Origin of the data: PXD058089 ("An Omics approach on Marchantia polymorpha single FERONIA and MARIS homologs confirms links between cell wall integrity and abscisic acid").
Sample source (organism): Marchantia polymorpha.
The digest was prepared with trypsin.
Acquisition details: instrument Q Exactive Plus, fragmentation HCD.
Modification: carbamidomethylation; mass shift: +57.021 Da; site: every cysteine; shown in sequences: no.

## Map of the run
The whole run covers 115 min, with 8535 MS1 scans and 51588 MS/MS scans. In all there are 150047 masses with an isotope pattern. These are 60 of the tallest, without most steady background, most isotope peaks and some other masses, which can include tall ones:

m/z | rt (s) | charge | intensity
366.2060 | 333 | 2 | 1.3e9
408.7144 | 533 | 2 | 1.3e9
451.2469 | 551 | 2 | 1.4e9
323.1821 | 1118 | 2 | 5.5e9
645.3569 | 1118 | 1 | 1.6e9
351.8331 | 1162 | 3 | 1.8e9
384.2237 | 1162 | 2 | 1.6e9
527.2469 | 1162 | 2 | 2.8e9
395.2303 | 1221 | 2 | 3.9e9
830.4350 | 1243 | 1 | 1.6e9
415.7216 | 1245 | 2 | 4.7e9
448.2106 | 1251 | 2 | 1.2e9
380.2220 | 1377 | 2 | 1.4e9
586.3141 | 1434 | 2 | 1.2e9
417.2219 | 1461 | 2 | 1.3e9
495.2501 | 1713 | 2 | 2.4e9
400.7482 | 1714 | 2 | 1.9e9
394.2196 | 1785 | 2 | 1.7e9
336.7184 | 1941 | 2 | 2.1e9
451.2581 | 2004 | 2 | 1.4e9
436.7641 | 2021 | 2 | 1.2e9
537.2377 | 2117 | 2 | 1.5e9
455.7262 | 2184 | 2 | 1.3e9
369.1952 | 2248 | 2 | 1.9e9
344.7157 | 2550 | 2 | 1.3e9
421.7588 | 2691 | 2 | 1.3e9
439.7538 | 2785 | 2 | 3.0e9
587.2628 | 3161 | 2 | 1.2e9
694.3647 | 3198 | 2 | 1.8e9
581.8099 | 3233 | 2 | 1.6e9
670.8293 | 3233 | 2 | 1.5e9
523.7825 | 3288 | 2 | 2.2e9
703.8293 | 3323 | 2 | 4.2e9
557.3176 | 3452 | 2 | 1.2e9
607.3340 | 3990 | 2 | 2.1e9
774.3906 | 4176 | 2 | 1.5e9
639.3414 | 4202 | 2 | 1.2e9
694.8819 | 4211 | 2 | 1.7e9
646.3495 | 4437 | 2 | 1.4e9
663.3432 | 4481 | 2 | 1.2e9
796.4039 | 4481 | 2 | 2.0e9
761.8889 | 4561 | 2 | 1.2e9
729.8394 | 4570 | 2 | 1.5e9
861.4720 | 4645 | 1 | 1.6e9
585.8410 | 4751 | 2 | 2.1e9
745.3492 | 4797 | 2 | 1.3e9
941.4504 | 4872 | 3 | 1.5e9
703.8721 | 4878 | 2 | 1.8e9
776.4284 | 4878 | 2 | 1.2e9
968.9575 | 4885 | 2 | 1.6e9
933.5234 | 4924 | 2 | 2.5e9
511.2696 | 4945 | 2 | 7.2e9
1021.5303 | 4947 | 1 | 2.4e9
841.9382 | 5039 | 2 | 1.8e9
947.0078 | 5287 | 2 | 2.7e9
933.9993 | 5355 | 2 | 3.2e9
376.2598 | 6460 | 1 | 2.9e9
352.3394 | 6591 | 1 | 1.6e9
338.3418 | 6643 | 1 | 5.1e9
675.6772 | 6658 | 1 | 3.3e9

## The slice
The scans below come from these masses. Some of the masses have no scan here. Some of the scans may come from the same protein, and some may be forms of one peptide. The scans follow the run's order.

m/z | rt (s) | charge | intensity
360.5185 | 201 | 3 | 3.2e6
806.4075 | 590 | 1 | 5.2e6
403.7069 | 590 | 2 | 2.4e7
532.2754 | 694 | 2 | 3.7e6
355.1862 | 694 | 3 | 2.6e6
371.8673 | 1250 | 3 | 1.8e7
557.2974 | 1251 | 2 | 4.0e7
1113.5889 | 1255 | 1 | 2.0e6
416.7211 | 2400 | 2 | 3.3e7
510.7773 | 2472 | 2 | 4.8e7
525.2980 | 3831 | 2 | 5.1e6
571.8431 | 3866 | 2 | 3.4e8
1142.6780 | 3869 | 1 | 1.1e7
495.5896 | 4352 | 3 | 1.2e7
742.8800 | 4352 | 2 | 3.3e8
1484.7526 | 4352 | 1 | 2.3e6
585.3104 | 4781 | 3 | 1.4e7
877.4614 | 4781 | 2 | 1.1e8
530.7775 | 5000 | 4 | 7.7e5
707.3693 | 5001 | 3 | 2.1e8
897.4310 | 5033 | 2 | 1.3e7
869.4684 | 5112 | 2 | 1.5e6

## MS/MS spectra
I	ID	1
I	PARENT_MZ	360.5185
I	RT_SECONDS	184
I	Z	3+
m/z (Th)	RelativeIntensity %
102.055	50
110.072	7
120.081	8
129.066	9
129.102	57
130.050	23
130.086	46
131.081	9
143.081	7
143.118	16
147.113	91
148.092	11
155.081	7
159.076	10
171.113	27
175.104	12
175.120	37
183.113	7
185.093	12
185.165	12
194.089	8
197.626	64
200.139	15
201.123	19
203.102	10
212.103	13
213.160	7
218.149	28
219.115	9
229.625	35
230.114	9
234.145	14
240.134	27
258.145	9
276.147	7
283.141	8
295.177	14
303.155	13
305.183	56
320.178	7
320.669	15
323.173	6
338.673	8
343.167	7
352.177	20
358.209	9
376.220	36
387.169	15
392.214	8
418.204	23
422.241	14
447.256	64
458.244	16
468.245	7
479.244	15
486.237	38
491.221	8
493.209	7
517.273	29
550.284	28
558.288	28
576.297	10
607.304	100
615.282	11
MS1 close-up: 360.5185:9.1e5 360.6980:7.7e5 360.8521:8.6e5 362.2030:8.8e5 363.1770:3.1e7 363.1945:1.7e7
Sequence: EKM(ox)VEAASAK (prob. 0.99)
From: ribose-5-phosphate isomerase (AXG93_855s1030, A0A176VWL8)
Annotation: a1 = 102.055 | y1-H2O = 129.102 | y1-NH3 = 130.086 | internal-AS-CO = 131.081 | internal-AA = 143.081 | y1 = 147.113 | internal-AS = 159.076 | b3-H2O(2+) = 194.089 | y2-H2O = 200.139 | y2-NH3 = 201.123 | internal-AAS-H2O = 212.103 | y2 = 218.149 | internal-AAS = 230.114 | b2-H2O = 240.134 | b2 = 258.145 | y3 = 305.183 | y4-H2O = 358.209 | y4 = 376.220 | b3-H2O = 387.169 | y5 = 447.256 | b4-H2O = 486.237 | y6-H2O = 558.288 | y6 = 576.297 | b5-H2O = 615.282

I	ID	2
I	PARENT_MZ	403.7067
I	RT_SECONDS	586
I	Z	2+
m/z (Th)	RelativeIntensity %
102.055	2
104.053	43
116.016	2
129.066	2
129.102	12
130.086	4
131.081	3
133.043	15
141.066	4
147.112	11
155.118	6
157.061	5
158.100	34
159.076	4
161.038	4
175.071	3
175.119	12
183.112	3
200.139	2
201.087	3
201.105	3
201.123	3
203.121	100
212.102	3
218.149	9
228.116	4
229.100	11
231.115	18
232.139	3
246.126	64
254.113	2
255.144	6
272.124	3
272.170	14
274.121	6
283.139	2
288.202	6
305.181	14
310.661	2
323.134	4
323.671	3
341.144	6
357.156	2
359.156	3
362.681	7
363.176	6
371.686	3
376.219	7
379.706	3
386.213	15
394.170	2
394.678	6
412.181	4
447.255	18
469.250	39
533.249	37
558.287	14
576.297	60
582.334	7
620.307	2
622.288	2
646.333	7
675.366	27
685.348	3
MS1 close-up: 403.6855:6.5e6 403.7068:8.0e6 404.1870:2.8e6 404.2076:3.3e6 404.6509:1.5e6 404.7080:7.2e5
Compared with scan 1, the neutral mass is about 273.13 Da lighter. Shared peaks include that scan's y1, y2, y3, y4, y5 and y6.
Sequence: MVEAASAK (prob. 0.99)
From: ribose-5-phosphate isomerase (AXG93_855s1030, A0A176VWL8)
Annotation: Imm-E = 102.055 | Imm-M = 104.053 | y1-H2O = 129.102 | y1-NH3 = 130.086 | internal-AS-CO = 131.081 | internal-AS-H2O = 141.066 | y1 = 147.112 | internal-AS = 159.076 | y2-H2O = 200.139 | internal-EA = 201.087 | y2-NH3 = 201.123 | a2 = 203.121 | y2 = 218.149 | b2 = 231.115 | internal-EAA-H2O = 254.113 | internal-EAA = 272.124 | y3 = 305.181 | internal-EAAS = 359.156 | y4 = 376.219 | y5 = 447.255 | y6-H2O = 558.287 | y6 = 576.297 | y7 = 675.366

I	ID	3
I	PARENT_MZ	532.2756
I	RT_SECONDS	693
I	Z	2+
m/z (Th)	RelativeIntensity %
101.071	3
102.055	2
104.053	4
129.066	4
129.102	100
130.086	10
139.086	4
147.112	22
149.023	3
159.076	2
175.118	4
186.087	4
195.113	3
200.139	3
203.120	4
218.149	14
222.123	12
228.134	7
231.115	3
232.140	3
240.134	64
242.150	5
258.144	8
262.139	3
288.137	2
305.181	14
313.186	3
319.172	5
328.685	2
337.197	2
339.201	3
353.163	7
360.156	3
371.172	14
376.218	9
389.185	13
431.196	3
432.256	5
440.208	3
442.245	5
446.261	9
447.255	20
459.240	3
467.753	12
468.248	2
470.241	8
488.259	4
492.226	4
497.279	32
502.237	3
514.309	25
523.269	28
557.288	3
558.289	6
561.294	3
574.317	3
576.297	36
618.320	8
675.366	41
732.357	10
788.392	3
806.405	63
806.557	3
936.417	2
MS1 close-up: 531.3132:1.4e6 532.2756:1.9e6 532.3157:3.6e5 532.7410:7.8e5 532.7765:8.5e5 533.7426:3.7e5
Compared with scan 1, the neutral mass is about 16.00 Da lighter. Shared peaks include that scan's b2, y1, y2, y3, y4, y5 and y6.
Sequence: EKMVEAASAK (prob. 0.99)
From: ribose-5-phosphate isomerase (AXG93_855s1030, A0A176VWL8)
Annotation: a1 = 102.055 | Imm-M = 104.053 | y1-H2O = 129.102 | y1-NH3 = 130.086 | y1 = 147.112 | internal-AS = 159.076 | y2-H2O = 200.139 | internal-MV-CO = 203.120 | y2 = 218.149 | internal-MV = 231.115 | b2-H2O = 240.134 | b2 = 258.144 | y3 = 305.181 | internal-MVE = 360.156 | b3-H2O = 371.172 | y4 = 376.218 | b3 = 389.185 | internal-MVEA = 431.196 | y5 = 447.255 | y9-NH3(2+) = 459.240 | y9(2+) = 467.753 | b4-H2O = 470.241 | precursor-H2O(2+) = 523.269 | y6-H2O = 558.289 | y6 = 576.297 | y7 = 675.366 | y8-H2O = 788.392 | y8 = 806.405

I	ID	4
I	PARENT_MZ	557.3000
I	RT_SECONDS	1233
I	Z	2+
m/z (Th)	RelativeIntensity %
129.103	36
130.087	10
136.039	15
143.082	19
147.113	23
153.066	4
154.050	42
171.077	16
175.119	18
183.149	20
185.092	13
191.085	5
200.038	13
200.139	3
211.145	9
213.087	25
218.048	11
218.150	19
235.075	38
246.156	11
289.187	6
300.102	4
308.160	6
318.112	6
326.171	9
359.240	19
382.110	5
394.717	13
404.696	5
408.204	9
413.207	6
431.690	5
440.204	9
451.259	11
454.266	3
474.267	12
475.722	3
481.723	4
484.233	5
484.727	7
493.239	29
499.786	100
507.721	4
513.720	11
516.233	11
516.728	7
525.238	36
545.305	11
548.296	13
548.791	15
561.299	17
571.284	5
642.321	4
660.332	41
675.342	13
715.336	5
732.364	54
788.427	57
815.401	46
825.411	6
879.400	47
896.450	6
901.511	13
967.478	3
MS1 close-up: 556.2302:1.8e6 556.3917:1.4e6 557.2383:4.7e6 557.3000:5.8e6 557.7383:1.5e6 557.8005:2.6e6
Sequence: DPIKDANAAAK (prob. 0.99)
From: ribose-5-phosphate isomerase (AXG93_855s1030, A0A176VWL8)
Annotation: y1-H2O = 129.103 | y1-NH3 = 130.087 | internal-AA = 143.082 | y1 = 147.113 | internal-PI-CO = 183.149 | a2 = 185.092 | y2-H2O = 200.139 | internal-PI = 211.145 | b2 = 213.087 | y2 = 218.150 | y3 = 289.187 | b3-H2O = 308.160 | b3 = 326.171 | y8(2+) = 394.717 | b8-NH3(2+) = 404.696 | b8(2+) = 413.207 | y9(2+) = 451.259 | b4 = 454.266 | y5 = 474.267 | y10(2+) = 499.786 | y6 = 545.305 | precursor-H2O(2+) = 548.296 | precursor-NH3(2+) = 548.791 | y7-H2O = 642.321 | y7 = 660.332 | y8 = 788.427 | b8 = 825.411 | b9 = 896.450 | y9 = 901.511 | b10 = 967.478
Probably co-isolated: SM(ox)M(ox)GNSDLAR/2 at m/z 557.24, with y1 = 175.119 | b2 = 235.075 | y2 = 246.156 | y3 = 359.240 | b3 = 382.110 | y5 = 561.299 | y6 = 675.342 | y7 = 732.364 | y8 = 879.400

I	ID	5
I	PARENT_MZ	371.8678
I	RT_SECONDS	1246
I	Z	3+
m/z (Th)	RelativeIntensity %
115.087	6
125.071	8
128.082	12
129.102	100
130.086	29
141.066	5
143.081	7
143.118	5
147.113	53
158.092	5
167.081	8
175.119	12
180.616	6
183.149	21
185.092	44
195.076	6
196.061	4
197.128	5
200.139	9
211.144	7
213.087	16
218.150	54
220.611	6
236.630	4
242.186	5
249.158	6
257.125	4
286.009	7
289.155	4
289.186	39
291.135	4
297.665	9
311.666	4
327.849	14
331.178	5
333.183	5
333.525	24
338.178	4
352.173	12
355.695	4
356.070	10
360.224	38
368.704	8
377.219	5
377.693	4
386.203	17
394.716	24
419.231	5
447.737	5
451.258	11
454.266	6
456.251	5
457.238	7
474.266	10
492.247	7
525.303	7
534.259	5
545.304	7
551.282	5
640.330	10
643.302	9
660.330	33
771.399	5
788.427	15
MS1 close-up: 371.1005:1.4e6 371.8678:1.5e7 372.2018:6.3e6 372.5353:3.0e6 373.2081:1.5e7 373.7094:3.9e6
Same neutral mass as scan 4, in a different charge state and at about the same time. The peaks in common include that scan's y2, y3, y5, y6, y7, y8, y8(2+) and y9(2+).
Sequence: DPIKDANAAAK (prob. 0.99)
From: ribose-5-phosphate isomerase (AXG93_855s1030, A0A176VWL8)
Annotation: internal-AA-CO = 115.087 | y1-H2O = 129.102 | y1-NH3 = 130.086 | internal-AA = 143.081 | y1 = 147.113 | y4(2+) = 180.616 | internal-PI-CO = 183.149 | a2 = 185.092 | b2-H2O = 195.076 | y2-H2O = 200.139 | internal-PI = 211.144 | b2 = 213.087 | y2 = 218.150 | internal-IK = 242.186 | internal-ANA = 257.125 | y3 = 289.186 | b6-H2O(2+) = 311.666 | y10(3+) = 333.525 | y4 = 360.224 | b7(2+) = 377.693 | y8-NH3(2+) = 386.203 | y8(2+) = 394.716 | y9(2+) = 451.258 | b4 = 454.266 | y5-NH3 = 457.238 | y5 = 474.266 | internal-PIKDA = 525.303 | y6 = 545.304 | b5-H2O = 551.282 | b6 = 640.330 | y7-NH3 = 643.302 | y7 = 660.330 | y8-NH3 = 771.399 | y8 = 788.427

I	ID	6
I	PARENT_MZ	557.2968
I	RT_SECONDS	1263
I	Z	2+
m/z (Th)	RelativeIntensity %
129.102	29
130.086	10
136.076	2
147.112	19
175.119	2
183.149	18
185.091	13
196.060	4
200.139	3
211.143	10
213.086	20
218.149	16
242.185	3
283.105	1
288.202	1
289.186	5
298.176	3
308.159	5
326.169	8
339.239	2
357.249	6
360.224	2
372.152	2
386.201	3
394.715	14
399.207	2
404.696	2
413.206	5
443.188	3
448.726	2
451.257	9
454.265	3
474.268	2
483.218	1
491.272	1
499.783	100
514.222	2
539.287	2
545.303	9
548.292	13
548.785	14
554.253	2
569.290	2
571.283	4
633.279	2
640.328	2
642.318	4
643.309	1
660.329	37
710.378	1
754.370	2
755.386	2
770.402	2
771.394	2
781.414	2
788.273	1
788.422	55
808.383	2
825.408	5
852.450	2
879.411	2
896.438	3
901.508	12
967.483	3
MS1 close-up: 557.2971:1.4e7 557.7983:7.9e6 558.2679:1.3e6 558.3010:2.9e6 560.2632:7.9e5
Same neutral mass as scan 5, in a different charge state and at about the same time. The peaks in common include that scan's y3, y4, y5, y6, y7, y8, y8(2+) and y9(2+).
Sequence: DPIKDANAAAK (prob. 0.99)
From: ribose-5-phosphate isomerase (AXG93_855s1030, A0A176VWL8)
Annotation: y1-H2O = 129.102 | y1-NH3 = 130.086 | y1 = 147.112 | internal-PI-CO = 183.149 | a2 = 185.091 | y2-H2O = 200.139 | internal-PI = 211.143 | b2 = 213.086 | y2 = 218.149 | internal-IK = 242.185 | y3 = 289.186 | a3 = 298.176 | b3-H2O = 308.159 | b3 = 326.169 | internal-PIK = 339.239 | y4 = 360.224 | internal-DANA = 372.152 | y8-NH3(2+) = 386.201 | y8(2+) = 394.715 | b8-NH3(2+) = 404.696 | b8(2+) = 413.206 | b9(2+) = 448.726 | y9(2+) = 451.257 | b4 = 454.265 | y5 = 474.268 | y10-NH3(2+) = 491.272 | y10(2+) = 499.783 | y6 = 545.303 | precursor-H2O(2+) = 548.292 | precursor-NH3(2+) = 548.785 | b5 = 569.290 | b6 = 640.328 | y7-H2O = 642.318 | y7 = 660.329 | b7 = 754.370 | y8-NH3 = 771.394 | y8 = 788.422 | b8-NH3 = 808.383 | b8 = 825.408 | b9-NH3 = 879.411 | b9 = 896.438 | y9 = 901.508 | b10 = 967.483

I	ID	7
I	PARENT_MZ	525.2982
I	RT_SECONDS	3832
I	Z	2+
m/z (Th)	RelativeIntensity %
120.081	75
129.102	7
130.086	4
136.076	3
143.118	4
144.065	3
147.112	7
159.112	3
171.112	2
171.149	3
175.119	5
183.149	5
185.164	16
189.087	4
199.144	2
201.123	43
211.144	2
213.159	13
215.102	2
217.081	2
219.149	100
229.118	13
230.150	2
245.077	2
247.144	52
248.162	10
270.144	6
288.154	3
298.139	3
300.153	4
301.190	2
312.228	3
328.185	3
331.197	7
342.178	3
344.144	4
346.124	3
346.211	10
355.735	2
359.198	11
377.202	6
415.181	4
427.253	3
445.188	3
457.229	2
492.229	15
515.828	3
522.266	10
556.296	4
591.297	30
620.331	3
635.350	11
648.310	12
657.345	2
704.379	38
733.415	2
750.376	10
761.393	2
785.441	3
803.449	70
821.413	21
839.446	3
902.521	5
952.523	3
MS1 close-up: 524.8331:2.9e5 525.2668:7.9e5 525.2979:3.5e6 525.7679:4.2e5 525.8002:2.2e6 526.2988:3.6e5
Sequence: FVVIVDETK (prob. 0.99)
From: ribose-5-phosphate isomerase (AXG93_855s1030, A0A176VWL8)
Annotation: Imm-F = 120.081 | y1-H2O = 129.102 | y1-NH3 = 130.086 | y1 = 147.112 | internal-VV-CO = 171.149 | internal-VI-CO = 185.164 | internal-VV = 199.144 | internal-VI = 213.159 | internal-VD = 215.102 | internal-DE-CO = 217.081 | a2 = 219.149 | y2-H2O = 230.150 | internal-DE = 245.077 | b2 = 247.144 | y2 = 248.162 | internal-VVI = 312.228 | internal-IVD = 328.185 | internal-VDE = 344.144 | internal-DET = 346.124 | b3 = 346.211 | y3 = 377.202 | internal-VIVD = 427.253 | internal-IVDE = 457.229 | y4 = 492.229 | y5 = 591.297 | y6 = 704.379 | y7-H2O = 785.441 | y7 = 803.449 | y8 = 902.521

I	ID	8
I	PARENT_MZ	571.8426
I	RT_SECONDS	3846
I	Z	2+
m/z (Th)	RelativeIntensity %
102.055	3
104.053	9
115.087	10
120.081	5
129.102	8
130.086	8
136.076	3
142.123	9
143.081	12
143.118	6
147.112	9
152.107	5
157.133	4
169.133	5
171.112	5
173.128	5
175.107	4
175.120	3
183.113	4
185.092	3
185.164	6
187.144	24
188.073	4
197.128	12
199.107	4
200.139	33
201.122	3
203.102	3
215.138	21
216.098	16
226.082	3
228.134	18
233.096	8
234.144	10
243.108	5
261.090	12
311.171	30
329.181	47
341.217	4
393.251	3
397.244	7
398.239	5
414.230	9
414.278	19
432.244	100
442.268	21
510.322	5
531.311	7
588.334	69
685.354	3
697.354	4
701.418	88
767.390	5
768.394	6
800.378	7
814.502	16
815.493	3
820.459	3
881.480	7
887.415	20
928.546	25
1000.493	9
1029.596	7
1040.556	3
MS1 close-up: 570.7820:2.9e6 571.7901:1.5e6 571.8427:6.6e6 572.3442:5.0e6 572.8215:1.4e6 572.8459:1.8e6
Sequence: LTNIIGVPTSK (prob. 0.99)
From: ribose-5-phosphate isomerase (AXG93_855s1030, A0A176VWL8)
Annotation: y1-H2O = 129.102 | y1-NH3 = 130.086 | internal-IG-CO = 143.118 | y1 = 147.112 | internal-IG = 171.112 | a2 = 187.144 | b2-H2O = 197.128 | internal-PT = 199.107 | internal-NI-CO = 200.139 | b2 = 215.138 | internal-TN = 216.098 | internal-NI = 228.134 | y2 = 234.144 | b3-H2O = 311.171 | b3 = 329.181 | internal-NII = 341.217 | internal-NIIG = 398.239 | y4-H2O = 414.230 | y4 = 432.244 | b4 = 442.268 | y5 = 531.311 | y6 = 588.334 | y7 = 701.418 | y8 = 814.502 | y9 = 928.546 | y10 = 1029.596

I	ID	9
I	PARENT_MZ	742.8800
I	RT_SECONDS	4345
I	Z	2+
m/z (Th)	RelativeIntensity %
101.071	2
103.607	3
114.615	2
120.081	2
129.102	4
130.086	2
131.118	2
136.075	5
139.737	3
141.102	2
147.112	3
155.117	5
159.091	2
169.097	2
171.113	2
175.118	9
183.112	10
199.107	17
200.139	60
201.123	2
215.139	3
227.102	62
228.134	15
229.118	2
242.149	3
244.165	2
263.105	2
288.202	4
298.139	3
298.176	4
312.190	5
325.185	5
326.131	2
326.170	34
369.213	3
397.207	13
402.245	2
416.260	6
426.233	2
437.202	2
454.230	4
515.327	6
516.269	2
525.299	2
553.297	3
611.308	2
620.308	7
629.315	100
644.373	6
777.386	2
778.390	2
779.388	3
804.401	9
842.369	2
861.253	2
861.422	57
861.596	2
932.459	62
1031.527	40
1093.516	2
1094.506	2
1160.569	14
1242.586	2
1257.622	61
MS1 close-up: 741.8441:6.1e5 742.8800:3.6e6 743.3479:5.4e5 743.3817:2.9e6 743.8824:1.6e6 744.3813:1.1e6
Sequence: NLPEVAGCEVQLR (prob. 0.99)
From: ribose-5-phosphate isomerase (AXG93_855s1030, A0A176VWL8)
Annotation: Imm-Q = 101.071 | internal-VA = 171.113 | y1 = 175.118 | internal-PE-CO = 199.107 | a2 = 200.139 | internal-EV-CO = 201.123 | internal-PE = 227.102 | b2 = 228.134 | internal-EV = 229.118 | internal-QL = 242.149 | y2 = 288.202 | b3 = 325.185 | internal-PEV = 326.170 | internal-PEVA = 397.207 | y3 = 416.260 | a4 = 426.233 | b4-NH3 = 437.202 | b4 = 454.230 | y4 = 515.327 | y9(2+) = 516.269 | a5 = 525.299 | b5 = 553.297 | y11-H2O(2+) = 620.308 | y11(2+) = 629.315 | y5 = 644.373 | y6 = 804.401 | y7 = 861.422 | y8 = 932.459 | y9 = 1031.527 | y10 = 1160.569 | y11 = 1257.622

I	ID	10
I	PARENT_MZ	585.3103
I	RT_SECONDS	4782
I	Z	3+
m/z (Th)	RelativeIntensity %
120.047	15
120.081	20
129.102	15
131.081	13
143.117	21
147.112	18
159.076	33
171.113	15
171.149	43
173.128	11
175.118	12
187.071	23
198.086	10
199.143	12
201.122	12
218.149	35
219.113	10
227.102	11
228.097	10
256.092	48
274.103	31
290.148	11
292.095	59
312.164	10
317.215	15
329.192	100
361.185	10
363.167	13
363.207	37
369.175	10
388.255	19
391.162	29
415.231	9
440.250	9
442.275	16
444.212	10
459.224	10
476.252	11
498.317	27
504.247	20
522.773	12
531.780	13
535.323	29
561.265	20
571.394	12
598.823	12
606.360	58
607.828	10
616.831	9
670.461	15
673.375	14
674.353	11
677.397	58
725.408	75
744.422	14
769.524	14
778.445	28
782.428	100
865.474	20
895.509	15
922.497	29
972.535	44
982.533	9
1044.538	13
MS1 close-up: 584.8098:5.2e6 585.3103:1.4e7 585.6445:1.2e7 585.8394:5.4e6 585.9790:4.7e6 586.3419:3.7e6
Sequence: SGM(ox)VLGLGTGSTAAFAVAK (prob. 0.99)
From: ribose-5-phosphate isomerase (AXG93_855s1030, A0A176VWL8)
Annotation: Imm-F = 120.081 | y1-H2O = 129.102 | y1 = 147.112 | y2-NH3 = 201.122 | y2 = 218.149 | b3-CH4SO = 228.097 | internal-AAF = 290.148 | b3 = 292.095 | y3 = 317.215 | internal-AAFA = 361.185 | a4 = 363.167 | y4 = 388.255 | b4 = 391.162 | b5-CH4SO = 440.250 | a5 = 476.252 | b5 = 504.247 | y12-H2O(2+) = 531.780 | y5 = 535.323 | b6 = 561.265 | y6 = 606.360 | y14-H2O(2+) = 616.831 | y15-H2O(2+) = 673.375 | b7 = 674.353 | y7 = 677.397 | y8 = 778.445 | y9 = 865.474 | y10 = 922.497

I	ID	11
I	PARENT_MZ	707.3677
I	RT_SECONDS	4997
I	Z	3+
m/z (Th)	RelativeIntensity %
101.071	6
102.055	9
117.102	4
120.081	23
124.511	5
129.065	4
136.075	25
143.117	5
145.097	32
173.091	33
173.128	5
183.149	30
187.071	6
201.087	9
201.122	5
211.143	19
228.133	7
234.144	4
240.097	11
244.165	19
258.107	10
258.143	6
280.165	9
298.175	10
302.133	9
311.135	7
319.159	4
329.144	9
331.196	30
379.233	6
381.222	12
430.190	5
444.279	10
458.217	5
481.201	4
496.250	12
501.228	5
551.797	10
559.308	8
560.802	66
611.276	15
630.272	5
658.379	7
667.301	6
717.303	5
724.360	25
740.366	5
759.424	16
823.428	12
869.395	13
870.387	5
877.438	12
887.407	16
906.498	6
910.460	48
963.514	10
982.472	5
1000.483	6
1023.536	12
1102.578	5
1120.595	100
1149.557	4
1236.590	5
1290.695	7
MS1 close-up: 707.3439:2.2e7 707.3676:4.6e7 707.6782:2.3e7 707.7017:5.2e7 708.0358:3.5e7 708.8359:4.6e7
Sequence: TAEQAESLGIPLSVLDDHPK (prob. 0.99)
From: ribose-5-phosphate isomerase (AXG93_855s1030, A0A176VWL8)
Annotation: Imm-Q = 101.071 | Imm-E = 102.055 | a2 = 145.097 | b2 = 173.091 | internal-SL-CO = 173.128 | internal-IP-CO = 183.149 | internal-AE = 201.087 | internal-SL = 201.122 | internal-IP = 211.143 | internal-EQ-H2O = 240.097 | y2 = 244.165 | internal-EQ = 258.107 | internal-SLG = 258.143 | internal-PLS-H2O = 280.165 | internal-PLS = 298.175 | b3 = 302.133 | internal-AEQ-H2O = 311.135 | internal-AEQ = 329.144 | y3 = 381.222 | b4 = 430.190 | internal-LDDH = 481.201 | y4 = 496.250 | b5 = 501.228 | y10-H2O(2+) = 551.797 | y10(2+) = 560.802 | y5 = 611.276 | b6 = 630.272 | b7 = 717.303 | y6 = 724.360 | y7 = 823.428 | b9-H2O = 869.395 | b9-NH3 = 870.387 | b9 = 887.407 | y8 = 910.460 | b10-H2O = 982.472 | b10 = 1000.483 | y9 = 1023.536 | y10-H2O = 1102.578 | y10 = 1120.595 | y12 = 1290.695
Probably co-isolated: VQSGFTTYSGEGFTVDLPSK/3 at m/z 707.34, with b2 = 228.133 | y2 = 234.144 | y3 = 331.196 | y4 = 444.279 | y5 = 559.308 | y6 = 658.379 | y7 = 759.424 | y9 = 963.514

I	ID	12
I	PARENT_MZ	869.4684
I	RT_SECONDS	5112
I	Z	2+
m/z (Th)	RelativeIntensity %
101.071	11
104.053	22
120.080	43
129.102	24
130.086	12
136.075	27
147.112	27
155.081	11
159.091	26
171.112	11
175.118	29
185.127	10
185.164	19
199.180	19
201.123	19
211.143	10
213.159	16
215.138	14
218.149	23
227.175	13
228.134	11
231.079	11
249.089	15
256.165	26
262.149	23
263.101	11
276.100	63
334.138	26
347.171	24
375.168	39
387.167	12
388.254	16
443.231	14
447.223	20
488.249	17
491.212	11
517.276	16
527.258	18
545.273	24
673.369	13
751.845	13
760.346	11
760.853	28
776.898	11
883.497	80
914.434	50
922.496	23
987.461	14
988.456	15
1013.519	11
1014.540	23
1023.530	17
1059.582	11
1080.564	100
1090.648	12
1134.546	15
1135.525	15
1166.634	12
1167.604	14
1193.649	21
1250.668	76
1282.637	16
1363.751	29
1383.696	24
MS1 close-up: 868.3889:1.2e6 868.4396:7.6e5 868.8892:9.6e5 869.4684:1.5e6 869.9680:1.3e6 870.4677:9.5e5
Against scan 10, this peptide measures about 15.99 Da lighter. Shared peaks include that scan's y1, y2, y4 and y10. Shifted by that mass: scan 10's b3 to 276.100, b4 to 375.168, b5 to 488.249, b6 to 545.273.
Sequence: SGMVLGLGTGSTAAFAVAK (prob. 0.99)
From: ribose-5-phosphate isomerase (AXG93_855s1030, A0A176VWL8)
Annotation: Imm-M = 104.053 | Imm-F = 120.080 | y1-H2O = 129.102 | y1-NH3 = 130.086 | y1 = 147.112 | internal-LG = 171.112 | internal-VL-CO = 185.164 | y2-NH3 = 201.123 | internal-VL = 213.159 | y2 = 218.149 | internal-GLG = 228.134 | b3 = 276.100 | a4 = 347.171 | b4 = 375.168 | y4 = 388.254 | b5 = 488.249 | a6 = 517.276 | b6-H2O = 527.258 | b6 = 545.273 | y15-H2O(2+) = 673.369 | y10 = 922.496 | y12 = 1080.564 | y13 = 1193.649 | y14 = 1250.668 | y15 = 1363.751

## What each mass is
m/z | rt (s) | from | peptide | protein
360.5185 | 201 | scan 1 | EKM(ox)VEAASAK | ribose-5-phosphate isomerase (A0A176VWL8)
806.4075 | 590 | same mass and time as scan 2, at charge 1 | MVEAASAK | ribose-5-phosphate isomerase (A0A176VWL8)
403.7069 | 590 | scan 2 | MVEAASAK | ribose-5-phosphate isomerase (A0A176VWL8)
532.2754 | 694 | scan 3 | EKMVEAASAK | ribose-5-phosphate isomerase (A0A176VWL8)
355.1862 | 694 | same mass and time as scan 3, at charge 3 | EKMVEAASAK | ribose-5-phosphate isomerase (A0A176VWL8)
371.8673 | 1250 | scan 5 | DPIKDANAAAK | ribose-5-phosphate isomerase (A0A176VWL8)
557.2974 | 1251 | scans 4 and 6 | DPIKDANAAAK | ribose-5-phosphate isomerase (A0A176VWL8)
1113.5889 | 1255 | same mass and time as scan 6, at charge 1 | DPIKDANAAAK | ribose-5-phosphate isomerase (A0A176VWL8)
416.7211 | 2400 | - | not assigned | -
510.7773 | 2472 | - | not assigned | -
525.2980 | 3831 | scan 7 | FVVIVDETK | ribose-5-phosphate isomerase (A0A176VWL8)
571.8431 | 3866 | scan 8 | LTNIIGVPTSK | ribose-5-phosphate isomerase (A0A176VWL8)
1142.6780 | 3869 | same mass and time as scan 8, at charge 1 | LTNIIGVPTSK | ribose-5-phosphate isomerase (A0A176VWL8)
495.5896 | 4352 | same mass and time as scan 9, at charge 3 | NLPEVAGCEVQLR | ribose-5-phosphate isomerase (A0A176VWL8)
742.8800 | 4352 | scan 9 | NLPEVAGCEVQLR | ribose-5-phosphate isomerase (A0A176VWL8)
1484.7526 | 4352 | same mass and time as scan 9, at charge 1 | NLPEVAGCEVQLR | ribose-5-phosphate isomerase (A0A176VWL8)
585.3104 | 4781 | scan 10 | SGM(ox)VLGLGTGSTAAFAVAK | ribose-5-phosphate isomerase (A0A176VWL8)
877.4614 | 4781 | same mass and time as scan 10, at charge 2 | SGM(ox)VLGLGTGSTAAFAVAK | ribose-5-phosphate isomerase (A0A176VWL8)
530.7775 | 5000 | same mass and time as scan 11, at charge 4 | TAEQAESLGIPLSVLDDHPK | ribose-5-phosphate isomerase (A0A176VWL8)
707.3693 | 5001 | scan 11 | TAEQAESLGIPLSVLDDHPK | ribose-5-phosphate isomerase (A0A176VWL8)
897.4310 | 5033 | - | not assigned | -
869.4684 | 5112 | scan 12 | SGMVLGLGTGSTAAFAVAK | ribose-5-phosphate isomerase (A0A176VWL8)

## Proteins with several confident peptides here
- Scans 1, 2, 3, 4, 5, 6, 7, 8, 9, 10, 11 and 12: 8 peptides of ribose-5-phosphate isomerase (AXG93_855s1030, A0A176VWL8). These scans cover residues 91-109, 119-129, 131-150, 178-196, 226-238 and 260-270 of its 307 residues.